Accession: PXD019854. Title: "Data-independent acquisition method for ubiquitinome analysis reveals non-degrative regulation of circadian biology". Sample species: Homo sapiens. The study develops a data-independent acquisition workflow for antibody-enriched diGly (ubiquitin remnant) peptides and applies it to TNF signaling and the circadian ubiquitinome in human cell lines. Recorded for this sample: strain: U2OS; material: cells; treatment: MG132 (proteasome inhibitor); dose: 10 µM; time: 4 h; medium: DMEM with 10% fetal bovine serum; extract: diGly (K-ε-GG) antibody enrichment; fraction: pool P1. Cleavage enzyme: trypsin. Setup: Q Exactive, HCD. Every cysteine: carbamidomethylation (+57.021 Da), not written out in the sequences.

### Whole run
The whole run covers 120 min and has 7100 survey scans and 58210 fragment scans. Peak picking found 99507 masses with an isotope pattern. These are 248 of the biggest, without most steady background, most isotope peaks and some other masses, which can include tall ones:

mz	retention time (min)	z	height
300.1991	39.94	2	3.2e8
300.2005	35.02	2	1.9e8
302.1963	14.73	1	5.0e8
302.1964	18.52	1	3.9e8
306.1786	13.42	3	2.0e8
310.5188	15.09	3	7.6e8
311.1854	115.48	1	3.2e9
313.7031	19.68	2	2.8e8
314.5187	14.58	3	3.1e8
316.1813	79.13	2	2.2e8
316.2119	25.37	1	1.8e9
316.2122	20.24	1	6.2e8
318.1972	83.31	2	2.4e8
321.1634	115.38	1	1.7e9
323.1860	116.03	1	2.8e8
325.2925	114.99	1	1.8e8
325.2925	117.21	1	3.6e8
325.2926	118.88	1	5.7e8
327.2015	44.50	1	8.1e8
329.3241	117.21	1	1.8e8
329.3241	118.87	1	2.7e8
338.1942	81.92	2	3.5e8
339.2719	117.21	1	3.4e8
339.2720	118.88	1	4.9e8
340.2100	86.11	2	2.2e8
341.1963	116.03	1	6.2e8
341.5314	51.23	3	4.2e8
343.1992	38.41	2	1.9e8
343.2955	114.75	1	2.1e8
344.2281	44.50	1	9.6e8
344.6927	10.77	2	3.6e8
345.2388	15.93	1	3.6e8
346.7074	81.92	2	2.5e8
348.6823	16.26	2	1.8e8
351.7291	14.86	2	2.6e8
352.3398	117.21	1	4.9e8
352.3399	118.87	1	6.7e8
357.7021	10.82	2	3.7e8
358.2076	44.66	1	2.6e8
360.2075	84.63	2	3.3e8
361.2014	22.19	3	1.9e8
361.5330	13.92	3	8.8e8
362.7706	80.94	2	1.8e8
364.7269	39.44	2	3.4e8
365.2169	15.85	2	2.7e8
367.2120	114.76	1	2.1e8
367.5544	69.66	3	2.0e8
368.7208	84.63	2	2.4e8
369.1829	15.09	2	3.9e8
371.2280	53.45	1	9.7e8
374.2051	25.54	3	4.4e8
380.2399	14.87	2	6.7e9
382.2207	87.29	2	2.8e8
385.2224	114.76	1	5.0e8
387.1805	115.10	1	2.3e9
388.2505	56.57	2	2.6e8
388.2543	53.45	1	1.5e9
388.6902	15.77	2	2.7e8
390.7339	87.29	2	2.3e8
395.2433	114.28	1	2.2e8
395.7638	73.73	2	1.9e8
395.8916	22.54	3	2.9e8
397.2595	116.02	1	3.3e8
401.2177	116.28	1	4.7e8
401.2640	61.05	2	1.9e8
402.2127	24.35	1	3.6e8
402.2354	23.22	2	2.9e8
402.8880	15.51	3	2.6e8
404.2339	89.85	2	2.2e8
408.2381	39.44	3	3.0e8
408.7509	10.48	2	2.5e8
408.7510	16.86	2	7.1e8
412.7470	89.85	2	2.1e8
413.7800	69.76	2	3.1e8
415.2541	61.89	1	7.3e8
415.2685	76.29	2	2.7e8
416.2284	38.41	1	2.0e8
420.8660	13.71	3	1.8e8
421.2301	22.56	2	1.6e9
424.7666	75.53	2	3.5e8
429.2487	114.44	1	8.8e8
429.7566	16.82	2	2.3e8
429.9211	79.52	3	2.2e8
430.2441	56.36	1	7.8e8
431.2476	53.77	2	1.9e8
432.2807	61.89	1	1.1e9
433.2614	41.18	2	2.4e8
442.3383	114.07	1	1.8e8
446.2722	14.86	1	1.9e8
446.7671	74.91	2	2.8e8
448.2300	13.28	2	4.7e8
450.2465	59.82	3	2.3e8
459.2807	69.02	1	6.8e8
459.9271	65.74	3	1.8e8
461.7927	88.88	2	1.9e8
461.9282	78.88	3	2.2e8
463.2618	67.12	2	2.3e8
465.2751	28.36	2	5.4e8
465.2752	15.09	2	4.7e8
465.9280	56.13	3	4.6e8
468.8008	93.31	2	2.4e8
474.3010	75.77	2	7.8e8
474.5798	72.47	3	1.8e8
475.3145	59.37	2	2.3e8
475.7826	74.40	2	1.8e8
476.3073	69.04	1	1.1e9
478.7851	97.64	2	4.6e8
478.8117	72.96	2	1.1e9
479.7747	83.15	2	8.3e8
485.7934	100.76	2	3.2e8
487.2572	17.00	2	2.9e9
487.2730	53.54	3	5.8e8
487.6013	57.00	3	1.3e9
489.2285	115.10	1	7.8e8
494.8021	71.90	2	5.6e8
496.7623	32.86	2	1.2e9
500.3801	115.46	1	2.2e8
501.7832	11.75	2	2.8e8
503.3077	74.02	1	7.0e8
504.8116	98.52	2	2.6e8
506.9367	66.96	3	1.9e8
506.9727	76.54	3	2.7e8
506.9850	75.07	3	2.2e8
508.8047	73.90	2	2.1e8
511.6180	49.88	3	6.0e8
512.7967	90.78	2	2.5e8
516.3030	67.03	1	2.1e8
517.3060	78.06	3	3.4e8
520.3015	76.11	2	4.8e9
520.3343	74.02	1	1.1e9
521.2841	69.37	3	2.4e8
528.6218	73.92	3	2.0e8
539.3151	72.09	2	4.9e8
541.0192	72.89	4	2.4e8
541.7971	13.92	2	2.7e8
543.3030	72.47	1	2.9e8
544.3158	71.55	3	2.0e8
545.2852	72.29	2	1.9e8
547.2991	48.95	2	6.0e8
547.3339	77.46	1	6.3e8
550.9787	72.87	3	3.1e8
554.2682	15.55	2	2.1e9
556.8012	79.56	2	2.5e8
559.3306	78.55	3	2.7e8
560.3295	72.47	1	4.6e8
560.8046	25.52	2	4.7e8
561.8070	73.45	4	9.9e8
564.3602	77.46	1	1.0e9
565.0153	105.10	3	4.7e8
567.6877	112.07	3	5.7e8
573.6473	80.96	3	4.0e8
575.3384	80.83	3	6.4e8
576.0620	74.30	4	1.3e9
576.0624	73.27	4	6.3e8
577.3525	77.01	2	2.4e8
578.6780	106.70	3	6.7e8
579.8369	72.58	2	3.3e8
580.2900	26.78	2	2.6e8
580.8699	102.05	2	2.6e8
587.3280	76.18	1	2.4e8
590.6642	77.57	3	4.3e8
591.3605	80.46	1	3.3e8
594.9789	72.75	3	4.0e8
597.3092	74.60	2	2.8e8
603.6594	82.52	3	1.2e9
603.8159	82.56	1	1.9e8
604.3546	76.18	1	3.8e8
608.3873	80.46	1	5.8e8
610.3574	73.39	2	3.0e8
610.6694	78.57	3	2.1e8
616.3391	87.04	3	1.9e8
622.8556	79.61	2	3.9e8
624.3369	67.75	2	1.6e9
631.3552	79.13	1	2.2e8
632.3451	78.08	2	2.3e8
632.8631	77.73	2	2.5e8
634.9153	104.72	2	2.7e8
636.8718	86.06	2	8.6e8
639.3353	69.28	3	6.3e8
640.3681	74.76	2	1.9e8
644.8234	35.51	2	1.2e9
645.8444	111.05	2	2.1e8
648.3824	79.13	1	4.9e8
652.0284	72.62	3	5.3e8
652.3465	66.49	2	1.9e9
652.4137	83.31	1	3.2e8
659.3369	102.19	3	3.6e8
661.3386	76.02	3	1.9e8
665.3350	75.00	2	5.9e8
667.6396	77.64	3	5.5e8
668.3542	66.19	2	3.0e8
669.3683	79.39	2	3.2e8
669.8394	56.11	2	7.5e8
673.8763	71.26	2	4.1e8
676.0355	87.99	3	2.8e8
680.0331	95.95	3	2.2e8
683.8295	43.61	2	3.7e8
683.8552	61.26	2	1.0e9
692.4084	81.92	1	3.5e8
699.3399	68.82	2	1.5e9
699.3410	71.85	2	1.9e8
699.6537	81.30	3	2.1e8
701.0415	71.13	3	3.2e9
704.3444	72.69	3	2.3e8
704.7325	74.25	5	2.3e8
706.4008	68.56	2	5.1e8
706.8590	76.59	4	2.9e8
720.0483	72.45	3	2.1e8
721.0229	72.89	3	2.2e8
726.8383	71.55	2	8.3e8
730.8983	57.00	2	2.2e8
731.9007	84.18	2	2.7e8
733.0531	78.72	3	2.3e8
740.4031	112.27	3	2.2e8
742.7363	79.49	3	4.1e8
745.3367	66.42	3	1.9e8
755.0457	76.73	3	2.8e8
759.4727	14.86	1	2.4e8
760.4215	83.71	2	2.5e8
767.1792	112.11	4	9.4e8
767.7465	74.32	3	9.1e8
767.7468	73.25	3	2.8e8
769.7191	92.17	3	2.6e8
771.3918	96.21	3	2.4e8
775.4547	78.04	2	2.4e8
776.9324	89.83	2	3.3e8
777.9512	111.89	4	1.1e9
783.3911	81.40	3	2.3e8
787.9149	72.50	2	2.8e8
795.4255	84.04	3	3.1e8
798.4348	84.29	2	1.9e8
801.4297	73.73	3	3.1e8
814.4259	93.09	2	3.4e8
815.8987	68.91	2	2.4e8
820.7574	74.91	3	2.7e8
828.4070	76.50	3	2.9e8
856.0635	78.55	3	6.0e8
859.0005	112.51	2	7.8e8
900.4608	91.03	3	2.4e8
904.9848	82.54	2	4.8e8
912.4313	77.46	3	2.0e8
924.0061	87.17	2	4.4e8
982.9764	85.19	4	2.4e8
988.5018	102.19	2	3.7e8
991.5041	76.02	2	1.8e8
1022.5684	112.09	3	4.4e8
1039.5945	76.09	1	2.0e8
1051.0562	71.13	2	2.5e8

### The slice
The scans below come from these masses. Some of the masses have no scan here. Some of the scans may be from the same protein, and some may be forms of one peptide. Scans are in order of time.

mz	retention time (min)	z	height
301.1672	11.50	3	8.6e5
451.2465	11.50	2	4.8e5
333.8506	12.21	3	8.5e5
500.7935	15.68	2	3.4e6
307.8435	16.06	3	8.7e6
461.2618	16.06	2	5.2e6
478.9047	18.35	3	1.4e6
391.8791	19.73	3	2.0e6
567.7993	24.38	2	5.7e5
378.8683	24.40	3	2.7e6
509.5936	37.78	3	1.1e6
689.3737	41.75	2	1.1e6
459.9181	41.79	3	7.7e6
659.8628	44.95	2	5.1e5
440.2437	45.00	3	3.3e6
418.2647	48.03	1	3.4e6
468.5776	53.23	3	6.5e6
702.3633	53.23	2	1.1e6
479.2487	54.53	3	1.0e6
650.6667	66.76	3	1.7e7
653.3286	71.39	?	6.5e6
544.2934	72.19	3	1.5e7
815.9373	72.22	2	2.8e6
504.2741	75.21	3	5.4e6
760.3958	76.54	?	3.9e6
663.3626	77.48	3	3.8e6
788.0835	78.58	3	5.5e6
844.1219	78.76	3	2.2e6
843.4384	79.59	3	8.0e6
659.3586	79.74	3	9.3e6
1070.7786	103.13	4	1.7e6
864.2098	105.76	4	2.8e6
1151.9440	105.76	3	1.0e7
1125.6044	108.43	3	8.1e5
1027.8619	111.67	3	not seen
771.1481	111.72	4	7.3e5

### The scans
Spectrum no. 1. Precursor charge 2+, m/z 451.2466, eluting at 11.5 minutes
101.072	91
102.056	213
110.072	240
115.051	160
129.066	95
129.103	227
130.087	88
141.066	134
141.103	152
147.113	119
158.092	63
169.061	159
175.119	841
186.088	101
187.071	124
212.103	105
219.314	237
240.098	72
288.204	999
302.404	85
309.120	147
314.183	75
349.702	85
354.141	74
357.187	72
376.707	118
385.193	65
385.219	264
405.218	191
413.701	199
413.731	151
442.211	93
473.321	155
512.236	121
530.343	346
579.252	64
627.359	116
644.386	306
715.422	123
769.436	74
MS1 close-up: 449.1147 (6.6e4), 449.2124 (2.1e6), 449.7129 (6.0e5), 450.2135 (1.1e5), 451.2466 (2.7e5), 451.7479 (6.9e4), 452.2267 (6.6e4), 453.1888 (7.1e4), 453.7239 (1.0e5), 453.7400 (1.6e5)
Peak labels: y2 288.20 | y1 175.12 | y3 530.34 | y4 644.39 | a1 102.06 | b2-H2O 169.06 | b2 187.07 | y5 715.42 | y4-NH3 627.36 | internal AN 186.09 | internal GA 129.07 | internal GA-CO 101.07 | y5-NH3 2+ 349.70 | y4-NH3 2+ 314.18 | b4-H2O 354.14 | b3-H2O 240.10 | internal NK[GG] 357.19 | y1-NH3 158.09
Best hit: EGANK[GG]LR (99%)
Protein: Aldehyde dehydrogenase family 3 member A2 (ALDH3A2, P51648)

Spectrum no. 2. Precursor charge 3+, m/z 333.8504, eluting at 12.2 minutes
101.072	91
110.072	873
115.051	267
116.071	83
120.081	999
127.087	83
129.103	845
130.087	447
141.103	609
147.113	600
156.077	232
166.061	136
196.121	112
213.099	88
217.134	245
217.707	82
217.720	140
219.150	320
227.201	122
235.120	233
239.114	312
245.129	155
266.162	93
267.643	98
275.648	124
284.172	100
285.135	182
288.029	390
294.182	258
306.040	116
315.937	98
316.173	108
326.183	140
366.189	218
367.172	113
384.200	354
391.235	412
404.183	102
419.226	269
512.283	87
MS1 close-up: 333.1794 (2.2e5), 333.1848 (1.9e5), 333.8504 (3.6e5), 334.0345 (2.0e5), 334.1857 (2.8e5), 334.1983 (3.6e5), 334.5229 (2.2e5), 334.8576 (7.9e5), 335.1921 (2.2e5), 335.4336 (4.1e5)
Peak labels: imm(F) 120.08 | imm(H) 110.07 | y1-H2O 129.10 | y1 147.11 | y1-NH3 130.09 | y3 391.24 | b2 239.11 | y2 294.18 | b4 367.17 | y3 2+ 196.12
Best hit: HTGAK[GG]PFK (99%)
Protein: Krueppel-like factor 6 (KLF6, Q99612) (or a close relative)

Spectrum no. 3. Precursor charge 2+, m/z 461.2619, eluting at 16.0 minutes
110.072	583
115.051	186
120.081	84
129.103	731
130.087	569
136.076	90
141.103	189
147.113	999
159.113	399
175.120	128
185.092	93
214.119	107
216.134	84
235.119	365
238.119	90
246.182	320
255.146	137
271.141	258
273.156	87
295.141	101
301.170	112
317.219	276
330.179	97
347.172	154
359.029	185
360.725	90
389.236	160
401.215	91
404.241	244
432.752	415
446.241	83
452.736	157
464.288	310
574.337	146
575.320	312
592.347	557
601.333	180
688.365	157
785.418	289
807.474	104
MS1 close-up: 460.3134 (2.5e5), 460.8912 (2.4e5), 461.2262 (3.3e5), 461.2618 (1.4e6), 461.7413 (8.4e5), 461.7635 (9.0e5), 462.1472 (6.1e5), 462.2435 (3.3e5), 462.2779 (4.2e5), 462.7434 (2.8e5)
Peak labels: y1 147.11 | y1-H2O 129.10 | y1-NH3 130.09 | y5 592.35 | y2 246.18 | y5-NH3 575.32 | y4 464.29 | y3 317.22 | internal QFA 347.17 | b2 330.18 | imm(F) 120.08 | internal QFAV 446.24
Best hit: SK[GG]QFAVK (99%)
Protein: Sorting nexin-1 (SNX1, Q13596)

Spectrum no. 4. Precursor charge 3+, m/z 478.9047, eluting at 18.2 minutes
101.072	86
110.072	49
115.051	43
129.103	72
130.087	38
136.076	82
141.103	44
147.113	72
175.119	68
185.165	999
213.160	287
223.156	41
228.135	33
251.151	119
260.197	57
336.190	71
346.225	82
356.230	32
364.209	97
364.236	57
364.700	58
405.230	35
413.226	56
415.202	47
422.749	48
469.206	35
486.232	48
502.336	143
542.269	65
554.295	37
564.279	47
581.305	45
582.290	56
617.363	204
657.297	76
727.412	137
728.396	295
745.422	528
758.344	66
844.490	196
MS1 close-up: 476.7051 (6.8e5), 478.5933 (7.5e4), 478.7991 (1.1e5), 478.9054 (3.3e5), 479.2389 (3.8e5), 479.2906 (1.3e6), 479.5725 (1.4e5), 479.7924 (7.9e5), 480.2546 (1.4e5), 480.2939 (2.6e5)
Peak labels: imm(Y) 136.08 | y5 657.30 | y1 175.12 | y6 758.34 | y4 542.27 | y3 413.23 | imm(H) 110.07 | b4 564.28
Best hit: K[GG]GTYLTDETHR (90%)
Protein: Membrane cofactor protein (CD46, P15529)

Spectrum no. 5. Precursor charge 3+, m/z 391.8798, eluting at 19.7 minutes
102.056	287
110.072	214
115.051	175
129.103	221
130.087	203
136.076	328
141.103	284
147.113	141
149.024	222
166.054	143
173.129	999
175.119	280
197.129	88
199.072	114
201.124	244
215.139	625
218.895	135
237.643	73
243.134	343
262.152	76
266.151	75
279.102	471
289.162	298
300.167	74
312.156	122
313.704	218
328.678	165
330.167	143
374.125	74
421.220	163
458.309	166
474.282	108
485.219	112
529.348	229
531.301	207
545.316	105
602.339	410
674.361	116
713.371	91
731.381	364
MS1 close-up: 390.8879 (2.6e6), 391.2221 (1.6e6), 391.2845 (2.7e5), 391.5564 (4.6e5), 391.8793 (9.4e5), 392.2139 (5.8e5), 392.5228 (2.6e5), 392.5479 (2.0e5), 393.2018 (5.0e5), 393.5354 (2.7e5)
Peak labels: a2 215.14 | y4 602.34 | y5 731.38 | b2 243.13 | y2 289.16 | imm(E) 102.06 | y1 175.12 | y3 531.30 | b3 330.17 | b3-H2O 312.16 | y5-H2O 713.37 | y3 2+ 266.15
Best hit: LESLEAK[GG]NR (99%)
Protein: Kinetochore protein NDC80 homolog (NDC80, O14777)

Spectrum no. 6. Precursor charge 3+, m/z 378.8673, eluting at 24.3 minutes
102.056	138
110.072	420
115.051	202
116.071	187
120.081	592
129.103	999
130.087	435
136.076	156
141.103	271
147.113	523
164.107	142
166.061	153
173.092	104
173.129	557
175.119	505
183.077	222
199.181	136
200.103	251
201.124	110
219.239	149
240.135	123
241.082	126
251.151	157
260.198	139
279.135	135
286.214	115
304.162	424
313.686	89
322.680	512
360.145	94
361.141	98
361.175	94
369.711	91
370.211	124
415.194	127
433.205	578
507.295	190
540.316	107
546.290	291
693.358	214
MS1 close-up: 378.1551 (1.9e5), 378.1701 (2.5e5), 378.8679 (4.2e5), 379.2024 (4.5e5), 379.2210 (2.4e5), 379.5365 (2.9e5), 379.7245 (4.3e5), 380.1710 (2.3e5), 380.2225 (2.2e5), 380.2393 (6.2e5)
Peak labels: imm(F) 120.08 | y3 433.21 | y1 175.12 | y2 304.16 | y4 546.29 | b2 200.10 | b2-NH3 183.08 | y5 693.36 | imm(E) 102.06 | y3-H2O 415.19
Best hit: AQK[GG]FLEER (99%)
Protein: DDB1- and CUL4-associated factor 12-like protein 1 (DCAF12L1, Q5VU92) (or a close relative)

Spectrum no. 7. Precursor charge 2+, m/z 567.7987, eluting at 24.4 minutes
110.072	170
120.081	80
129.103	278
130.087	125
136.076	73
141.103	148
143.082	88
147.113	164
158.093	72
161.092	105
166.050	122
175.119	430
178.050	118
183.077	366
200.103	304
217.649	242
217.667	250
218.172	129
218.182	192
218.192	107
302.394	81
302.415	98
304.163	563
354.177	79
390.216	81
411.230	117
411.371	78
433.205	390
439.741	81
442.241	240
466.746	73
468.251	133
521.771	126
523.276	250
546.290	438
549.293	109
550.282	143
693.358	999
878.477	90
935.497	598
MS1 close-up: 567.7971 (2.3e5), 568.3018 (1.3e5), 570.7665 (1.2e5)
Same neutral mass as scan 6, in a different charge state and at about the same time. Recurring here: that scan's b2, y1, y2, y3, y4 and y5.
Peak labels: y5 693.36 | y6 935.50 | y2 304.16 | y4 546.29 | y1 175.12 | y3 433.21 | b2-NH3 183.08 | b2 200.10 | y7-H2O 2+ 523.28 | b3 442.24 | y6 2+ 468.25 | internal K[GG]F 390.22 | imm(F) 120.08 | y1-NH3 158.09
Best hit: AQK[GG]FLEER (99%)
Protein: DDB1- and CUL4-associated factor 12-like protein 1 (DCAF12L1, Q5VU92) (or a close relative)

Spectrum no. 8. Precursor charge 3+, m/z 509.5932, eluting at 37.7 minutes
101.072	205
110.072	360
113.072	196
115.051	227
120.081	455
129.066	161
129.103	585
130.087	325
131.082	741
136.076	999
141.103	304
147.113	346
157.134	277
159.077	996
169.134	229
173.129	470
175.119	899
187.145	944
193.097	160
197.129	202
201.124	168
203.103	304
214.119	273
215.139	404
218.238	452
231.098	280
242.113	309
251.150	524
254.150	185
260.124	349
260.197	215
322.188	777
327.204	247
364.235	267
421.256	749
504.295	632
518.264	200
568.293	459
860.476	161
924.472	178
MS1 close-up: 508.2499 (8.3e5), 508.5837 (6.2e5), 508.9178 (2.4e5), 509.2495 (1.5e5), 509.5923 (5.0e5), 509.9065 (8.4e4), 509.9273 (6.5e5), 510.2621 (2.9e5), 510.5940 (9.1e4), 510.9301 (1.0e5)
Peak labels: b2 159.08 | y1 175.12 | y2 322.19 | y3 421.26 | a2 131.08 | y4-CH4SO 504.30 | y4 568.29 | imm(F) 120.08 | b3 260.12 | b3-H2O 242.11 | y6 924.47 | y6-CH4SO 860.48
Best hit: TGTLTENK[GG]M[Oxidation]VFR (99%)
Protein: Phospholipid-transporting ATPase VD (ATP10D, Q9P241) (or a close relative)

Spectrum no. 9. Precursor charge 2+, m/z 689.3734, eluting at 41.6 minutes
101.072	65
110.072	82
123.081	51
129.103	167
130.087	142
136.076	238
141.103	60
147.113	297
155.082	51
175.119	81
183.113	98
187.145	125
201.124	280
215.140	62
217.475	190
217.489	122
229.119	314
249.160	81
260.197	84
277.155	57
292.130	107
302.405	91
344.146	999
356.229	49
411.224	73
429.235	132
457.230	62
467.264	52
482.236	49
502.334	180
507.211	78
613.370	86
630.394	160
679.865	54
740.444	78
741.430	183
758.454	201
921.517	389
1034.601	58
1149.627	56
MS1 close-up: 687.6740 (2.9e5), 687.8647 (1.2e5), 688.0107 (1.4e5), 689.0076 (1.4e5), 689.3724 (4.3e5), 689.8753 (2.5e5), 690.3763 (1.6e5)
Peak labels: b3 344.15 | y6 921.52 | b2 229.12 | y1 147.11 | a2 201.12 | imm(Y) 136.08 | y5 758.45 | y5-NH3 741.43 | y3 502.33 | y1-H2O 129.10 | y4 630.39 | y1-NH3 130.09 | a4 429.24 | internal YQ 292.13 | y4-NH3 613.37 | y2 260.20 | internal LY-CO 249.16 | internal DDLY 507.21 | imm(Q) 101.07 | b4 457.23 | y7 1034.60 | internal LY 277.16 | y8 1149.63 | internal K[GG]I 356.23
Best hit: LDDLYQQK[GG]IK (99%)
Protein: Kinetochore protein NDC80 homolog (NDC80, O14777)

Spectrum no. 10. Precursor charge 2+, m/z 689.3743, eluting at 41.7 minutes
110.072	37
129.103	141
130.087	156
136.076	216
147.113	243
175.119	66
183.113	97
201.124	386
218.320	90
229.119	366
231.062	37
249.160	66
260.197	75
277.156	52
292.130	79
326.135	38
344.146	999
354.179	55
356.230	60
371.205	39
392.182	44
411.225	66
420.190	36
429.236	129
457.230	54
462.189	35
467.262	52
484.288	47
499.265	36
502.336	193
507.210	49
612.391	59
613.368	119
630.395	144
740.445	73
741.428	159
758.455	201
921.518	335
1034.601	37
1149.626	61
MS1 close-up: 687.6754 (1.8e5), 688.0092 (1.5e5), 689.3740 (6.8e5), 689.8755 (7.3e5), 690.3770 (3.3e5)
The same precursor as scan 9 and at about the same time. Shared peaks include that scan's y1, y2, y3, y4, y5, y6, y7 and y8.
Peak labels: b3 344.15 | a2 201.12 | b2 229.12 | y6 921.52 | y1 147.11 | imm(Y) 136.08 | y5 758.46 | y3 502.34 | y5-NH3 741.43 | y1-NH3 130.09 | y4 630.40 | y1-H2O 129.10 | a4 429.24 | y4-NH3 613.37 | internal YQ 292.13 | y2 260.20 | internal LY-CO 249.16 | y8 1149.63 | internal K[GG]I 356.23 | b4 457.23 | internal LY 277.16 | internal DDLY 507.21 | internal QK[GG]I 484.29 | internal DLY 392.18 | internal QK[GG] 371.21 | b3-H2O 326.14 | y7 1034.60 | internal DD 231.06 | internal QQK[GG] 499.27 | internal YQQ 420.19
Best hit: LDDLYQQK[GG]IK (99%)
Protein: Kinetochore protein NDC80 homolog (NDC80, O14777)

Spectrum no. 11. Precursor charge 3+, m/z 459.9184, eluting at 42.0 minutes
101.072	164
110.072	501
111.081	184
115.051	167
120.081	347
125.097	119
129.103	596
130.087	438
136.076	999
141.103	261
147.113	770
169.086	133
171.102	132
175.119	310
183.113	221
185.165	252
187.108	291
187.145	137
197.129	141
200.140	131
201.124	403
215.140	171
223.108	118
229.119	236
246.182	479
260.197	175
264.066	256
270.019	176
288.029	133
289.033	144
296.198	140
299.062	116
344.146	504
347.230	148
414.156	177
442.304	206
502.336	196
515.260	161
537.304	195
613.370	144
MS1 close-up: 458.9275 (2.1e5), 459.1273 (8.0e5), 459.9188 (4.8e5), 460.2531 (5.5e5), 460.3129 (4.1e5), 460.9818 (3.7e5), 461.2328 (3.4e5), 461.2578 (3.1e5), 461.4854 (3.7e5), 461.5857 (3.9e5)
The same neutral mass as scan 10, at another charge and at about the same time. Recurring here: that scan's b2, b3, y1, y2 and y3.
Peak labels: imm(Y) 136.08 | y1 147.11 | y1-H2O 129.10 | b3 344.15 | y1-NH3 130.09 | a2 201.12 | b2 229.12 | y3 502.34 | y2 260.20 | imm(Q) 101.07 | y4-NH3 613.37
Best hit: LDDLYQQK[GG]IK (99%)
Protein: Kinetochore protein NDC80 homolog (NDC80, O14777)

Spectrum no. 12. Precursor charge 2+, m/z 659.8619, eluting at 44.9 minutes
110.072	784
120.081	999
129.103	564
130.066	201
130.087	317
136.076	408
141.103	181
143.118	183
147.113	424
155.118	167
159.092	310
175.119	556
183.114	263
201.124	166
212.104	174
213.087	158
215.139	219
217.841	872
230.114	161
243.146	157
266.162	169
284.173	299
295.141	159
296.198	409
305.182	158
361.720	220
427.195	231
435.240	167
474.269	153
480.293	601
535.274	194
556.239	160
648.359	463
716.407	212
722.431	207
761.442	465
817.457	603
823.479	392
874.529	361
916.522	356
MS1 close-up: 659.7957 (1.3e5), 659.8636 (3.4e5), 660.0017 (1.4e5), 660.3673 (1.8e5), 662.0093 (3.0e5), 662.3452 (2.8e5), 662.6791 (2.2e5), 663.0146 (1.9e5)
Peak labels: y1-H2O 129.10 | y7 761.44 | y6 648.36 | y1 147.11 | y8 874.53 | y1-NH3 130.09 | b3-H2O 427.20 | y5 535.27 | y3 305.18
Best hit: DSK[GG]LILTEASK (90%)
Protein: DnaJ homolog subfamily C member 11 (DNAJC11, Q9NVH1)

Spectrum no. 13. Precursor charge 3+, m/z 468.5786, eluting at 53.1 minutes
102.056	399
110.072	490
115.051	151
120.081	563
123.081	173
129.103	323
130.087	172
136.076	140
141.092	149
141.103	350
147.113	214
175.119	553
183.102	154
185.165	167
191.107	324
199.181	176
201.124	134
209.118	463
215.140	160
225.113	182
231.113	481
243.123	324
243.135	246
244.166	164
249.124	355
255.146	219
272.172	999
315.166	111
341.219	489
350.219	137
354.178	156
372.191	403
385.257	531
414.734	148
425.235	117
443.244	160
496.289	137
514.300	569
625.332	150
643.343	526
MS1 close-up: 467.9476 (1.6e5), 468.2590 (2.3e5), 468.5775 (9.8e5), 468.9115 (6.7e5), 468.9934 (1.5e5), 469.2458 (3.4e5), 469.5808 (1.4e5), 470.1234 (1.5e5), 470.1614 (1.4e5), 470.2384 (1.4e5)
Peak labels: y2 272.17 | y4 514.30 | imm(F) 120.08 | y1 175.12 | y3 385.26 | y5 643.34 | b3-H2O 372.19 | a1 102.06 | a2 249.12 | internal LE 243.14 | y2-NH3 255.15 | internal LE-CO 215.14 | y6 2+ 443.24 | y5-H2O 625.33 | y4-H2O 496.29
Best hit: EFLEK[GG]EELPR (99%)
Protein: Sorting nexin-1 (SNX1, Q13596)

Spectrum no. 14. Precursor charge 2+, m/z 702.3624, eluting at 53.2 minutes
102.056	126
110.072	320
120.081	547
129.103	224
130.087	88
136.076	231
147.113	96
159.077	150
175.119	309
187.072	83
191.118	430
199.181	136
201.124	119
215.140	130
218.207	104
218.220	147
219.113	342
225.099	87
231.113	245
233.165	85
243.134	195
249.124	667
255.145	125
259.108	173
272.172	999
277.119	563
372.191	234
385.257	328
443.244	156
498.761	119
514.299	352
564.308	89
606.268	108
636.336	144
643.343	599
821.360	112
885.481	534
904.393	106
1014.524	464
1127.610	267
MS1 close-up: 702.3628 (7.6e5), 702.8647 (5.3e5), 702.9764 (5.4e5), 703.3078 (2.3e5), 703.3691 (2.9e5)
The same neutral mass as scan 13, in a different charge state and at about the same time. The peaks in common include scan 13's y1, y2, y3, y4, y5 and y6 2+.
Peak labels: y2 272.17 | a2 249.12 | y5 643.34 | b2 277.12 | imm(F) 120.08 | y6 885.48 | y7 1014.52 | y4 514.30 | y3 385.26 | y1 175.12 | y8 1127.61 | b3-H2O 372.19 | internal LE 243.13 | b2-H2O 259.11 | y6 2+ 443.24 | internal LE-CO 215.14 | a1 102.06 | y2-NH3 255.15 | y7-H2O 2+ 498.76 | y8 2+ 564.31
Best hit: EFLEK[GG]EELPR (99%)
Protein: Sorting nexin-1 (SNX1, Q13596)

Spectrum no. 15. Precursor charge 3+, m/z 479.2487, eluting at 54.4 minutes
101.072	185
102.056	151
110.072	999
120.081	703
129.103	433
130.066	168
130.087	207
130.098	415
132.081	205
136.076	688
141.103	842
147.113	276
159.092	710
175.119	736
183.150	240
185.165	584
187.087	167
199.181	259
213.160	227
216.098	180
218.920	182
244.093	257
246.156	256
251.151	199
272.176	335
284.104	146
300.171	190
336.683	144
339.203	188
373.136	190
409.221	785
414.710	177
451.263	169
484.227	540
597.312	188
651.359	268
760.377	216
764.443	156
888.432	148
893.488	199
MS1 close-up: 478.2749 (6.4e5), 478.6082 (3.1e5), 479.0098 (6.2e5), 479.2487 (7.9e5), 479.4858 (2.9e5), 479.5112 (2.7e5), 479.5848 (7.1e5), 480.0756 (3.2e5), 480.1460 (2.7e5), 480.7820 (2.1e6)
Peak labels: y3 409.22 | y1 175.12 | imm(W) 159.09 | imm(Y) 136.08 | a2 272.18 | y4 651.36 | y2 246.16 | y6 893.49 | b2 300.17 | internal NEE 373.14 | y5 764.44 | imm(E) 102.06
Best hit: LWNEELK[GG]YAR (99%)
Protein: Kinetochore protein NDC80 homolog (NDC80, O14777)

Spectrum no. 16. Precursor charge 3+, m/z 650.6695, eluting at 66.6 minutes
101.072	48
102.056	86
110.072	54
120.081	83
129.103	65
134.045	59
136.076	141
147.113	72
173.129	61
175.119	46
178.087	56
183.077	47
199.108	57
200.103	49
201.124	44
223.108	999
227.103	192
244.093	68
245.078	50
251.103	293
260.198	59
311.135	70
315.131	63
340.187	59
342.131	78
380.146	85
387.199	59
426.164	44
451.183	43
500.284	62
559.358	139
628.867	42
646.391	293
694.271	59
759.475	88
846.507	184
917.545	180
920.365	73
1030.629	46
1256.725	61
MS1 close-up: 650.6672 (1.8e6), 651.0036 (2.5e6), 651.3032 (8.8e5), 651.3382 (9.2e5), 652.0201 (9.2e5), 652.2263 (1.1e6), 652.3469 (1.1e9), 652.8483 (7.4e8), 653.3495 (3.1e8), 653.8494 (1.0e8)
Peak labels: a2 223.11 | b2 251.10 | y5 646.39 | internal PE 227.10 | y7 846.51 | y8 917.55 | imm(Y) 136.08 | y4 559.36 | y6 759.48 | imm(E) 102.06 | b3 380.15 | internal DPE 342.13 | b8 920.37 | y1 147.11 | internal QD 244.09 | y1-H2O 129.10 | internal AQD 315.13 | internal LSGK[GG] 500.28 | internal SL-CO 173.13 | y11 1256.73 | y2 260.20 | internal PEI 340.19 | b6 694.27 | internal SGK[GG] 387.20 | internal PE-CO 199.11 | internal AQ 200.10 | imm(Q) 101.07 | y9 1030.63 | internal SL 201.12 | b4 451.18 | y11 2+ 628.87
Best hit: SYEAQDPEIASLSGK[GG]LK (99%)
Protein: Protein C10 (C12orf57, Q99622)

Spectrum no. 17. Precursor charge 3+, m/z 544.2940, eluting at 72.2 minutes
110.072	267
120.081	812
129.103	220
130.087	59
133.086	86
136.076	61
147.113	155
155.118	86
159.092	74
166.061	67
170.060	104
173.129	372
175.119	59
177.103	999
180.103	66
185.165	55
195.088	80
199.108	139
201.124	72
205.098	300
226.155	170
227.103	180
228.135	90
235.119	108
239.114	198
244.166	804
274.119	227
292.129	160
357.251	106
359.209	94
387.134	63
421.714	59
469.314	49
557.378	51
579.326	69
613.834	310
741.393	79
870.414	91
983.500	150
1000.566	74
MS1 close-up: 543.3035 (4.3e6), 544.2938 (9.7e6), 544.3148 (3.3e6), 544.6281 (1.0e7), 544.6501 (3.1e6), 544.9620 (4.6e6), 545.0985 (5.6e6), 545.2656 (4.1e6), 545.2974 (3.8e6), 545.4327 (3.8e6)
Peak labels: a2 177.10 | imm(F) 120.08 | y2 244.17 | internal SI-CO 173.13 | y9 2+ 613.83 | b2 205.10 | b3-H2O 274.12 | y1-H2O 129.10 | internal PE 227.10 | y2-H2O 226.16 | b3 292.13 | y1 147.11 | internal PE-CO 199.11 | y3 357.25 | internal PECQK[GG]L 870.41 | y7 1000.57 | internal SI 201.12 | internal PEC 387.13 | y1-NH3 130.09 | internal K[GG]LL 469.31
Best hit: GFSIPECQK[GG]LLPK (99%)
Protein: Citrate synthase, mitochondrial (CS, O75390)

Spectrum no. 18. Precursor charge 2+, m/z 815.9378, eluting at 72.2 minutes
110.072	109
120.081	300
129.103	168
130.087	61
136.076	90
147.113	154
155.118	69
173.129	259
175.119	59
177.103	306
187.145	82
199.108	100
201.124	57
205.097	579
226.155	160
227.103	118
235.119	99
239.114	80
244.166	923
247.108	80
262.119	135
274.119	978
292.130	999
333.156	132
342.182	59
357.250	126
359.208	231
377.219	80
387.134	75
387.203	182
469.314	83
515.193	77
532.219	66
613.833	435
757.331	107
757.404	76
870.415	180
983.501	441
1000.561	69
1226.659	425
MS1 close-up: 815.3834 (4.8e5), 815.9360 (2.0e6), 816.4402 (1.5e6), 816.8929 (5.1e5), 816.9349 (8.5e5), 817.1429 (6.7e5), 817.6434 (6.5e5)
The same neutral mass as scan 17, in a different charge state and at about the same time. Recurring here: scan 17's b2, b3, y1, y2, y3, y7 and y9 2+.
Peak labels: b3 292.13 | b3-H2O 274.12 | y2 244.17 | b2 205.10 | y9 2+ 613.83 | y9 1226.66 | a2 177.10 | imm(F) 120.08 | internal SI-CO 173.13 | b4-H2O 387.20 | internal PECQK[GG]L 870.42 | y1-H2O 129.10 | y2-H2O 226.16 | y1 147.11 | y3 357.25 | internal PE 227.10 | internal PECQK[GG] 757.33 | internal PE-CO 199.11 | internal K[GG]LL 469.31 | internal PECQ 515.19 | internal PEC 387.13 | y7 1000.56 | y1-NH3 130.09 | internal SI 201.12
Best hit: GFSIPECQK[GG]LLPK (99%)
Protein: Citrate synthase, mitochondrial (CS, O75390)

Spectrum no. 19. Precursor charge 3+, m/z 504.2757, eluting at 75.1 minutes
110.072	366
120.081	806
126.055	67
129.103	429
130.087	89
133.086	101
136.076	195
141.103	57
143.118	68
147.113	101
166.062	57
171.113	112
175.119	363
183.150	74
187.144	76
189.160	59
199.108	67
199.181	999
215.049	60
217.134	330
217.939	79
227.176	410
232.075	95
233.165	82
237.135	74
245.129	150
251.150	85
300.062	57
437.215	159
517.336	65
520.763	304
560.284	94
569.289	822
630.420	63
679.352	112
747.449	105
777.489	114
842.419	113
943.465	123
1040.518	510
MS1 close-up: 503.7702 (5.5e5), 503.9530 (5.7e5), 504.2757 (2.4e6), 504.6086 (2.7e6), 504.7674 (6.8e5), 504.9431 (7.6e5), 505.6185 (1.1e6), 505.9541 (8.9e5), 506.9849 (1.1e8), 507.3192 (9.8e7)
Peak labels: a2 199.18 | y8 2+ 569.29 | imm(F) 120.08 | y7 1040.52 | b2 227.18 | y1 175.12 | internal FP-CO 217.13 | y7 2+ 520.76 | imm(Y) 136.08 | y3 437.22 | internal FP 245.13 | y6 943.47 | y5 842.42 | internal PT-CO 171.11 | y4 679.35 | y8-H2O 2+ 560.28 | internal PT 199.11
Best hit: LLFPPTYK[GG]FDR (99%)
Protein: Inositol polyphosphate 5-phosphatase K (INPP5K, Q9BT40)

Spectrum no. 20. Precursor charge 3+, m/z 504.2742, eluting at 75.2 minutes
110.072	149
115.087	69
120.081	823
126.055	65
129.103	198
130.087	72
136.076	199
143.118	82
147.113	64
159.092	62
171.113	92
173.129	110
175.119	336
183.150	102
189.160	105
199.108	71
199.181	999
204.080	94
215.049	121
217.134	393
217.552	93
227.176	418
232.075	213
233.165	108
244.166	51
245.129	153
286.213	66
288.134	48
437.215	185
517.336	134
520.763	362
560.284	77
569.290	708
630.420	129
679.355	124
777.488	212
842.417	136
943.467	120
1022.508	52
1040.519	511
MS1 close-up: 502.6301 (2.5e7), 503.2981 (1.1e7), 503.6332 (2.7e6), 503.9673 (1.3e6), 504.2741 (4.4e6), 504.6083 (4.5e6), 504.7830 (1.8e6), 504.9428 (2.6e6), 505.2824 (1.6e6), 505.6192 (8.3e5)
Same precursor as scan 19 and at about the same time. The peaks in common include that scan's y1, y3, y4, y5, y6, y7, y7 2+ and y8 2+.
Peak labels: a2 199.18 | imm(F) 120.08 | y8 2+ 569.29 | y7 1040.52 | b2 227.18 | internal FP-CO 217.13 | y7 2+ 520.76 | y1 175.12 | imm(Y) 136.08 | y3 437.22 | internal FP 245.13 | y5 842.42 | y4 679.36 | y6 943.47 | internal PT-CO 171.11 | y8-H2O 2+ 560.28 | internal PT 199.11 | y7-H2O 1022.51
Best hit: LLFPPTYK[GG]FDR (99%)
Protein: Inositol polyphosphate 5-phosphatase K (INPP5K, Q9BT40)

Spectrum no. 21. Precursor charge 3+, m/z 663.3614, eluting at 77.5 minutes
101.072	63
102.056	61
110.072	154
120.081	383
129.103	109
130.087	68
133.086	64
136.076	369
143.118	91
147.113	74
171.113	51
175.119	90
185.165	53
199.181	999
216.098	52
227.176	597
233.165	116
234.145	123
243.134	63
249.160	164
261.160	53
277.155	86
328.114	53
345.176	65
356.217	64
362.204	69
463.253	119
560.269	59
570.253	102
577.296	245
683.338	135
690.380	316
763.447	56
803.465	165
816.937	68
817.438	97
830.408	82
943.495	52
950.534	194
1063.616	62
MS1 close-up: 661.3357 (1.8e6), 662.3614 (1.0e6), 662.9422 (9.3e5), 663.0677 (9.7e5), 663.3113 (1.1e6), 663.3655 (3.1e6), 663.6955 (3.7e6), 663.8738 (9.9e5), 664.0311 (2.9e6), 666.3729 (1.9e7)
Peak labels: a2 199.18 | b2 227.18 | imm(F) 120.08 | y6 690.38 | y5 577.30 | y8 950.53 | y7 803.47 | internal PDDK[GG]L 683.34 | y2 234.15 | y4 463.25 | internal LF-CO 233.17 | y1-H2O 129.10 | internal PDDK[GG] 570.25 | y13 2+ 13C 817.44 | internal PDDK[GG]LF 830.41 | y1 147.11 | y3 362.20 | y13 2+ 816.94 | y1-NH3 130.09 | y3-NH3 345.18 | b3 356.22 | internal LE 243.13 | imm(Q) 101.07 | y9 1063.62 | imm(E) 102.06 | y5-NH3 560.27 | internal LF 261.16 | internal PDD 328.11 | internal NT 216.10
Best hit: LLEPDDK[GG]LFILNTQSK (99%)
Protein: Phospholipid-transporting ATPase VD (ATP10D, Q9P241)

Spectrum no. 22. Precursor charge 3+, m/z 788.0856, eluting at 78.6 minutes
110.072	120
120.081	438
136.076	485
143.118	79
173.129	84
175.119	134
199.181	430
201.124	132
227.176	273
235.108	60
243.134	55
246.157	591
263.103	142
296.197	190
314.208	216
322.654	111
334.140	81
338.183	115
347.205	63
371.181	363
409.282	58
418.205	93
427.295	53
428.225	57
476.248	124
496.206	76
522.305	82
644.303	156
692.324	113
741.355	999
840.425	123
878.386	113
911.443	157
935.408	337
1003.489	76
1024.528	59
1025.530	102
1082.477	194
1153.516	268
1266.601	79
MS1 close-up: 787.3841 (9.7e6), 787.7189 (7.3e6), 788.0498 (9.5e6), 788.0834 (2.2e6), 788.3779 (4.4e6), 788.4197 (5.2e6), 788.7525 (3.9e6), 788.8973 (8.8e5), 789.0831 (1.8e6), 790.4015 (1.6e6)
Peak labels: imm(F) 120.08 | a2 199.18 | y9 935.41 | b2 227.18 | y11 1153.52 | b3 314.21 | y10 1082.48 | b3-H2O 296.20 | y1 175.12 | y4 476.25 | y6 692.32 | y8 878.39 | y12 1266.60 | y3 347.21 | b4-H2O 409.28 | internal GQK[GG] 428.23 | internal LE 243.13 | b4 427.30
Best hit: ILSLLEGQK[GG]IAFGGETDEATR (90%)
Protein: Aldehyde dehydrogenase family 3 member A2 (ALDH3A2, P51648)
Likely co-fragmented peptide: SIHLACTAGIFDAYVPPEGDAR, charge 3, m/z 787.38; its peaks: b2 201.12 | y2 246.16 | b3 338.18 | y4 418.21 | b5 522.31 | y6 644.30 | y7 741.36 | y8 840.43 | b9 911.44 | y9 1003.49 | b10 1024.53

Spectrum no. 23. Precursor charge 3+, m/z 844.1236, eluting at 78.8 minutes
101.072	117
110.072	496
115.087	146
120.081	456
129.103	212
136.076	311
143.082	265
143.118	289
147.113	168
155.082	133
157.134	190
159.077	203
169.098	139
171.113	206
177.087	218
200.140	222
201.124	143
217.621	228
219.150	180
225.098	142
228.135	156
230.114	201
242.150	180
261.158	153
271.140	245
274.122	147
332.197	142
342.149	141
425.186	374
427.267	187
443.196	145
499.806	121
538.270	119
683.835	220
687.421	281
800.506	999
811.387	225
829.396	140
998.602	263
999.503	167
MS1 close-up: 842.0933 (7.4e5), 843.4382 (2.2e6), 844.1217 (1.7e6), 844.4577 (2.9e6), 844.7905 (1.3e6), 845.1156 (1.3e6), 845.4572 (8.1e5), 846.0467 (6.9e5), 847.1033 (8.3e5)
Peak labels: b6 800.51 | imm(H) 110.07 | imm(F) 120.08 | b5 687.42 | y2 177.09 | y2-H2O 159.08 | y3-H2O 230.11 | b3 427.27 | internal VAA 242.15 | internal PPM[Oxidation]T 443.20 | internal ALF 332.20 | internal PPM[Oxidation] 342.15
Best hit: LK[GG]ALFLPPM[Oxidation]TLPPHGPAAGGSVAAS (60%); or another sequence or form (40%)
Protein: Protein C10 (C12orf57, Q99622), if the peptide is right

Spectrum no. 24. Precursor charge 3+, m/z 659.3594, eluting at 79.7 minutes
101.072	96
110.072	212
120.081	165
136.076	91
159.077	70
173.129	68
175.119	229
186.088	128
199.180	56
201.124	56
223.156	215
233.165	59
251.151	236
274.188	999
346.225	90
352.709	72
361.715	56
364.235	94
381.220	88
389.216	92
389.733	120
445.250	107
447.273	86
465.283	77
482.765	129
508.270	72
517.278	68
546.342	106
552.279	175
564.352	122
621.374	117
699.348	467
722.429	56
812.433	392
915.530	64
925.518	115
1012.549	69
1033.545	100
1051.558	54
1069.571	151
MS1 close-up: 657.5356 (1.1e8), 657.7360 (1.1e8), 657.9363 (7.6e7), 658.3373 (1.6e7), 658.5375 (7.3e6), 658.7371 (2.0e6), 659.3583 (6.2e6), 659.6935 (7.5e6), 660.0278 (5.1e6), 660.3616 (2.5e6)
Peak labels: y2 274.19 | y5 699.35 | y6 812.43 | b2 251.15 | y1 175.12 | a2 223.16 | imm(H) 110.07 | y4 552.28 | imm(F) 120.08 | y9 1069.57 | b10 2+ 482.77 | internal GQ 186.09 | b5 564.35 | b6 621.37 | y7 925.52 | b9-H2O 2+ 445.25 | b5-H2O 546.34 | b11-H2O 1033.55 | imm(Q) 101.07 | b3 364.24 | y3 389.22 | imm(Y) 136.08 | b3-H2O 346.23 | b8-H2O 2+ 381.22 | b4-H2O 447.27 | b4 465.28 | b7-H2O 2+ 352.71 | internal GT 159.08 | y8 1012.55 | b11-H2O 2+ 517.28 | internal TV-CO 173.13 | b7 722.43 | b7 2+ 361.72 | internal TV 201.12 | b11 1051.56
Best hit: HIITVGTGQGSLLFYDVR (99%)
Protein: DDB1- and CUL4-associated factor 12-like protein 1 (DCAF12L1, Q5VU92)

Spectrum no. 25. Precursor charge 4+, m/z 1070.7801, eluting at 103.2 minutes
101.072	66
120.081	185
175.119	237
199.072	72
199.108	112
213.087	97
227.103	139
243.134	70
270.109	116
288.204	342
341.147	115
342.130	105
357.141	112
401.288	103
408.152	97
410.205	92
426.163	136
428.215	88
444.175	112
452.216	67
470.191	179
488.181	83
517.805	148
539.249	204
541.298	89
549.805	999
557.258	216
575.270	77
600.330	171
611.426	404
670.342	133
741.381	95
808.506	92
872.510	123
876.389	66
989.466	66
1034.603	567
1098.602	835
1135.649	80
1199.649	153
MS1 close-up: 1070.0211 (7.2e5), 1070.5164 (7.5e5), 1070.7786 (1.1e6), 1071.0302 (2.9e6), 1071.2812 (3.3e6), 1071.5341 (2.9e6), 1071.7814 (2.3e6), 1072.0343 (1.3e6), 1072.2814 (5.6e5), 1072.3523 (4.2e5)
Peak labels: y9 2+ 549.81 | y9 1098.60 | y9-CH4SO 1034.60 | y5 611.43 | y2 288.20 | y1 175.12 | b6-H2O 557.26 | imm(F) 120.08 | internal PDEQ 470.19 | y10 2+ 600.33 | y10 1199.65 | y9-CH4SO 2+ 517.81 | internal PE 227.10 | b7-H2O 670.34 | y7 872.51 | b3-H2O 270.11 | internal PEN 341.15 | b4-H2O 357.14 | internal TP 199.11 | b5-H2O 444.18 | internal PDE 342.13 | y3 401.29 | internal PD 213.09 | b8-H2O 741.38 | y7-CH4SO 808.51 | internal PENM[Oxidation] 488.18 | y10-CH4SO 1135.65 | b6 575.27 | b2-H2O 199.07 | internal LE 243.13 | imm(Q) 101.07
Best hit: ESASSILASFGLSNEDLEELSRYPDEQLTPENM[Oxidation]PLILR (60%); or another sequence or form (40%)
Protein: Zinc finger protein 638 (ZNF638, Q14966), if the peptide is right

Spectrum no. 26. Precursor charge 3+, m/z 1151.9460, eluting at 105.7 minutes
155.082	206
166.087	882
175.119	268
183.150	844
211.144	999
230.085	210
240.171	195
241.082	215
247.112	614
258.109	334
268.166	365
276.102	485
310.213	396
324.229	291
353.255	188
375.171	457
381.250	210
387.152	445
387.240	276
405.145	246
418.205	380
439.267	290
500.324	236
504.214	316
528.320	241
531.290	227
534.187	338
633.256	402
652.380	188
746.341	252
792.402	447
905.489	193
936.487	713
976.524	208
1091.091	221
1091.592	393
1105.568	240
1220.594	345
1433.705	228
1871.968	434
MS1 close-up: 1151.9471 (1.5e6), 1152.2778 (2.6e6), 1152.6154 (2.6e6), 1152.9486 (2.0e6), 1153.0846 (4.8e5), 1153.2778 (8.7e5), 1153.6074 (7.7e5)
Peak labels: internal PI 211.14 | internal PI-CO 183.15 | y15 2+ 936.49 | b2 247.11 | internal M[Oxidation]Q 276.10 | b3 375.17 | y6 792.40 | internal QEE 387.15 | y15 1871.97 | b5 633.26 | internal PIV 310.21 | y18 2+ 13C 1091.59 | y3 418.21 | internal GPI 268.17 | y10 1220.59 | internal M[Oxidation]QEE 534.19 | internal QE 258.11 | b4 504.21 | internal PIL 324.23 | internal PVK[GG] 439.27 | y1 175.12 | b6 746.34 | internal M[Oxidation]QE 405.15 | y9 1105.57 | y12 1433.71 | y4 531.29 | y18 2+ 1091.09 | internal GPIL 381.25 | y8 976.52 | internal GP 155.08 | y7 905.49 | internal PVK[GG]NV 652.38
Best hit: VM[Oxidation]QEEIFGPILPIVPVK[GG]NVDEAINFINER (99%)
Protein: Aldehyde dehydrogenase family 3 member A2 (ALDH3A2, P51648)

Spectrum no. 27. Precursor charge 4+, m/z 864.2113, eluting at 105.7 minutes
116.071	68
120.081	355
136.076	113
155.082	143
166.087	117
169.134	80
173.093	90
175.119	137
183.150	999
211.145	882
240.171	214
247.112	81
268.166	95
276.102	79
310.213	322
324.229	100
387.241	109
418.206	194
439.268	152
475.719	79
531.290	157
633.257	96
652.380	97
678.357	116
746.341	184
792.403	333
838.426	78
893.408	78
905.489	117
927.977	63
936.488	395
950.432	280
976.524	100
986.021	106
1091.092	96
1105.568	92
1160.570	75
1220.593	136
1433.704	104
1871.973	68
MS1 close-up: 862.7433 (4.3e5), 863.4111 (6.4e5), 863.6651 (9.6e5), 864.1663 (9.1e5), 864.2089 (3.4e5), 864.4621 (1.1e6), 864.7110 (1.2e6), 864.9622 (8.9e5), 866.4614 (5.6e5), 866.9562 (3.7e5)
The same neutral mass as scan 26, at another charge and at about the same time. Recurring here: that scan's y7, y8, y9, y10, y12, y15, y15 2+ and y18 2+.
Peak labels: internal PI-CO 183.15 | internal PI 211.15 | y15 2+ 936.49 | imm(F) 120.08 | y6 792.40 | internal PIV 310.21 | b8 950.43 | y3 418.21 | b6 746.34 | y4 531.29 | internal PVK[GG] 439.27 | internal GP 155.08 | y1 175.12 | y10 1220.59 | y7 905.49 | y5 678.36 | y16 2+ 986.02 | y12 1433.70 | internal PIL 324.23 | y8 976.52 | internal PVK[GG]NV 652.38 | b5 633.26 | y18 2+ 1091.09 | internal GPI 268.17 | y9 1105.57 | b2 247.11 | internal M[Oxidation]Q 276.10 | b7 893.41 | y13 2+ 838.43 | b10 1160.57 | y15 1871.97 | y15-NH3 2+ 927.98
Best hit: VM[Oxidation]QEEIFGPILPIVPVK[GG]NVDEAINFINER (99%)
Protein: Aldehyde dehydrogenase family 3 member A2 (ALDH3A2, P51648)

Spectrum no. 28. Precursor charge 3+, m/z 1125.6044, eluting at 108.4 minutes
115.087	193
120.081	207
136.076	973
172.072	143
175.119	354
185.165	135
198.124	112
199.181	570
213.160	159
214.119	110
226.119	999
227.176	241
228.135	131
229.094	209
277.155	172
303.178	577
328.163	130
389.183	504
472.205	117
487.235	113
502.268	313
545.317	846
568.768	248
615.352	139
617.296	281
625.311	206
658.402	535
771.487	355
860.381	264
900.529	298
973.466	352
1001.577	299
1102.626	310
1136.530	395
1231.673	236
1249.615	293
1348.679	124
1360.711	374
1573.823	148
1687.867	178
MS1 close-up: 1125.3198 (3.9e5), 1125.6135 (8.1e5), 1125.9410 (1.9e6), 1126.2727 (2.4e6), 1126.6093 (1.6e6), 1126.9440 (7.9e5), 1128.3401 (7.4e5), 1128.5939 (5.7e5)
Peak labels: internal PQ 226.12 | imm(Y) 136.08 | y3 545.32 | y2 303.18 | a2 199.18 | y4 658.40 | internal PQY 389.18 | y10 1360.71 | y5 771.49 | y1 175.12 | internal LPQY 502.27 | y8 1102.63 | y7 1001.58 | y6 900.53 | internal PQYLD 617.30 | b2 227.18 | y9 1231.67 | internal NGG 229.09 | y14 1687.87 | internal YL 277.16 | internal IV 213.16 | y13 1573.82 | internal NG 172.07 | b5 615.35 | internal IV-CO 185.17 | internal IN 228.14 | internal NGGV 328.16 | internal LDQD 472.21 | internal PQ-CO 198.12 | internal GGV 214.12
Best hit: LLPQYLDQDLYIVINGGVEETTELLK[GG]QR (95%)
Protein: Aldehyde dehydrogenase family 3 member A2 (ALDH3A2, P51648)

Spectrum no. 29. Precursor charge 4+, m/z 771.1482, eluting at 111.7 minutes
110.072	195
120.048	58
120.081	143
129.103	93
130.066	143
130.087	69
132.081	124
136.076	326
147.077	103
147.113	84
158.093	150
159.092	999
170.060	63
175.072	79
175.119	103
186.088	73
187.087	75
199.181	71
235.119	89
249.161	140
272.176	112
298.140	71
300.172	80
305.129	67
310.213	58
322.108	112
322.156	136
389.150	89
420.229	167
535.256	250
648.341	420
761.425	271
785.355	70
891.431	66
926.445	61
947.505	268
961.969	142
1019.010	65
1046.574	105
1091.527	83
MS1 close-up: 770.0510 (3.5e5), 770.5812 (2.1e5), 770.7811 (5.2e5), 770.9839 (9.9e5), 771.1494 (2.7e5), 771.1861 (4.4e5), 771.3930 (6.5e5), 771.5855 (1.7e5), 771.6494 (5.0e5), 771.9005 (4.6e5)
Peak labels: imm(W) 159.09 | y5 648.34 | imm(Y) 136.08 | y6 761.43 | y7 947.51 | y4 535.26 | imm(H) 110.07 | y3 420.23 | b18 2+ 961.97 | internal WL-CO 272.18 | b3 322.11 | y8 1046.57 | a2 147.08 | y1-H2O 129.10 | internal IDC 389.15 | internal PH 235.12 | y1 147.11 | internal WL 300.17 | b2 175.07 | y1-NH3 130.09 | b17 2+ 926.45
Best hit: SSM[Oxidation]YTVGAPHTWPHIVAALVWLIDCIK (90%)
Protein: Kinetochore protein NDC80 homolog (NDC80, O14777)

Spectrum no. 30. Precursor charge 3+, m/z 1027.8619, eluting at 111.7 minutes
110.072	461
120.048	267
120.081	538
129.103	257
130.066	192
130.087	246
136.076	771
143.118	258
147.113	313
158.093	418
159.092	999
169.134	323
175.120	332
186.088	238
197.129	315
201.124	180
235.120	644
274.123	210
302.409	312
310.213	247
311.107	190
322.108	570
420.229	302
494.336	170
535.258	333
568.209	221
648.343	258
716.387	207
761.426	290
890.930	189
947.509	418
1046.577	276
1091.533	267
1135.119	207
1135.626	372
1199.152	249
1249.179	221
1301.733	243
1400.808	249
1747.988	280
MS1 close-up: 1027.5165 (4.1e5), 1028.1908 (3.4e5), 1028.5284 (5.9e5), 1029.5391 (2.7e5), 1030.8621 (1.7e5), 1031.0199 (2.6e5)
The same neutral mass as scan 29, in a different charge state and at about the same time. Shared peaks include that scan's b3, y1, y3, y4, y5, y6, y7 and y8.
Peak labels: imm(W) 159.09 | imm(Y) 136.08 | internal PH 235.12 | b3 322.11 | imm(H) 110.07 | y7 947.51 | y19 2+ 13C 1135.63 | y4 535.26 | y1 147.11 | y3 420.23 | y6 761.43 | y15 1747.99 | y8 1046.58 | y5 648.34 | y1-H2O 129.10 | y12 1400.81 | y21 2+ 1199.15 | y1-NH3 130.09 | y11 1301.73 | b5-H2O 568.21 | internal CI 274.12 | y19 2+ 1135.12 | internal M[Oxidation]Y 311.11 | b16 2+ 890.93 | internal TV 201.12
Best hit: SSM[Oxidation]YTVGAPHTWPHIVAALVWLIDCIK (99%)
Protein: Kinetochore protein NDC80 homolog (NDC80, O14777)

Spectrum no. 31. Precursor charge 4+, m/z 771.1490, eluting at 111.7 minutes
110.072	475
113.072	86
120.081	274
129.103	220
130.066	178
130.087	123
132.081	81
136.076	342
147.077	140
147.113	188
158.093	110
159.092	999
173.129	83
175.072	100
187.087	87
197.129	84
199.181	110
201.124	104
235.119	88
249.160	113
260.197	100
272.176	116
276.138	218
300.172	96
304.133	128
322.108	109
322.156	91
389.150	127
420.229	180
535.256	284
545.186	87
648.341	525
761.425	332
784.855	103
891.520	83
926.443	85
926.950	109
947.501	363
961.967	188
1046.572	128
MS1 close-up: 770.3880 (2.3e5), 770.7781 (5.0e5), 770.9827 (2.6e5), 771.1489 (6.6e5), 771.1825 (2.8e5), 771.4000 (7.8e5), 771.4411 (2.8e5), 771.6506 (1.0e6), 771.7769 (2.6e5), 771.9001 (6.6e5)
Same neutral mass as scan 30, in a different charge state and at about the same time. Shared peaks include that scan's b3, y1, y3, y4, y5, y6, y7 and y8.
Peak labels: imm(W) 159.09 | y5 648.34 | imm(H) 110.07 | y7 947.50 | imm(Y) 136.08 | y6 761.43 | y4 535.26 | y1-H2O 129.10 | b18 2+ 961.97 | y1 147.11 | y3 420.23 | a2 147.08 | y8 1046.57 | internal IDC 389.15 | y1-NH3 130.09 | internal WL-CO 272.18 | b3 322.11 | b17 2+ 13C 926.95 | internal TV 201.12 | b14 2+ 784.86 | y2 260.20 | b2 175.07 | internal WL 300.17 | internal PH 235.12 | b17 2+ 926.44 | internal TV-CO 173.13
Best hit: SSM[Oxidation]YTVGAPHTWPHIVAALVWLIDCIK (99%)
Protein: Kinetochore protein NDC80 homolog (NDC80, O14777)

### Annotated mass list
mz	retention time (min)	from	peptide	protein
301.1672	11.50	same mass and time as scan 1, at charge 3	EGANK[GG]LR	ALDH3A2
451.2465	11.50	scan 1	EGANK[GG]LR	ALDH3A2
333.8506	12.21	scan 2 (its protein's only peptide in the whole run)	HTGAK[GG]PFK	KLF6 (or a close relative) (rests on one peptide)
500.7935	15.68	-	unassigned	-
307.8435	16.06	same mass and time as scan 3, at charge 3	SK[GG]QFAVK	SNX1
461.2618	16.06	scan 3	SK[GG]QFAVK	SNX1
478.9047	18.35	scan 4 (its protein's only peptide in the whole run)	K[GG]GTYLTDETHR	CD46 (rests on one peptide)
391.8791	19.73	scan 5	LESLEAK[GG]NR	NDC80
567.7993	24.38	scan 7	AQK[GG]FLEER	DCAF12L1 (or a close relative)
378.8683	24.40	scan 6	AQK[GG]FLEER	DCAF12L1 (or a close relative)
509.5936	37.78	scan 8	TGTLTENK[GG]M[Oxidation]VFR	ATP10D (or a close relative)
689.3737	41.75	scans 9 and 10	LDDLYQQK[GG]IK	NDC80
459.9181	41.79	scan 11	LDDLYQQK[GG]IK	NDC80
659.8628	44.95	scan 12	DSK[GG]LILTEASK	DNAJC11
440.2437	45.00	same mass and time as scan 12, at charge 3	DSK[GG]LILTEASK	DNAJC11
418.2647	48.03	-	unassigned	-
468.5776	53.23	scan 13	EFLEK[GG]EELPR	SNX1
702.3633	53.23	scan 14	EFLEK[GG]EELPR	SNX1
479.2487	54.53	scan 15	LWNEELK[GG]YAR	NDC80
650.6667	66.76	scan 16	SYEAQDPEIASLSGK[GG]LK	C12orf57
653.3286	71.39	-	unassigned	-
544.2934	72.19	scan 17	GFSIPECQK[GG]LLPK	CS
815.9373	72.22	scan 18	GFSIPECQK[GG]LLPK	CS
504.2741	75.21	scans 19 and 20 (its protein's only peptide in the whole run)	LLFPPTYK[GG]FDR	INPP5K (rests on one peptide)
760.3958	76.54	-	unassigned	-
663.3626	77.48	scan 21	LLEPDDK[GG]LFILNTQSK	ATP10D
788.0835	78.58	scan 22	ILSLLEGQK[GG]IAFGGETDEATR	ALDH3A2
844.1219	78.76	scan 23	LK[GG]ALFLPPM[Oxidation]TLPPHGPAAGGSVAAS (uncertain)	C12orf57, if the peptide is right
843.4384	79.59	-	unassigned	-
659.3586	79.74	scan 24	HIITVGTGQGSLLFYDVR	DCAF12L1
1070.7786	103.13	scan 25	ESASSILASFGLSNEDLEELSRYPDEQLTPENM[Oxidation]PLILR (uncertain)	ZNF638, if the peptide is right
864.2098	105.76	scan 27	VM[Oxidation]QEEIFGPILPIVPVK[GG]NVDEAINFINER	ALDH3A2
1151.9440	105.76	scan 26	VM[Oxidation]QEEIFGPILPIVPVK[GG]NVDEAINFINER	ALDH3A2
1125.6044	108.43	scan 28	LLPQYLDQDLYIVINGGVEETTELLK[GG]QR	ALDH3A2
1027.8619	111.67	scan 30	SSM[Oxidation]YTVGAPHTWPHIVAALVWLIDCIK	NDC80
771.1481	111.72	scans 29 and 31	SSM[Oxidation]YTVGAPHTWPHIVAALVWLIDCIK	NDC80

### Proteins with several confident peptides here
- Scans 1, 22, 26, 27 and 28: 4 peptides of Aldehyde dehydrogenase family 3 member A2 (ALDH3A2, P51648). These scans cover residues 150-177, 291-311, 327-355 and 433-439 of its 485 residues.
- Scans 3, 13 and 14: 2 peptides of Sorting nexin-1 (SNX1, Q13596). These scans cover residues 178-184 and 263-272 of its 522 residues.
- Scans 5, 9, 10, 11, 15, 29, 30 and 31: 4 peptides of Kinetochore protein NDC80 homolog (NDC80, O14777). These scans cover residues 167-193, 265-273, 394-403 and 510-519 of its 642 residues.
- Scans 6, 7 and 24: 2 peptides of DDB1- and CUL4-associated factor 12-like protein 1 (DCAF12L1, Q5VU92). These scans cover residues 361-386 of its 463 residues. 1 of the peptides could also come from a close relative.
- Scans 8 and 21: 2 peptides of Phospholipid-transporting ATPase VD (ATP10D, Q9P241). These scans cover residues 440-451 and 936-951 of its 1426 residues. 1 of the peptides could also come from a close relative.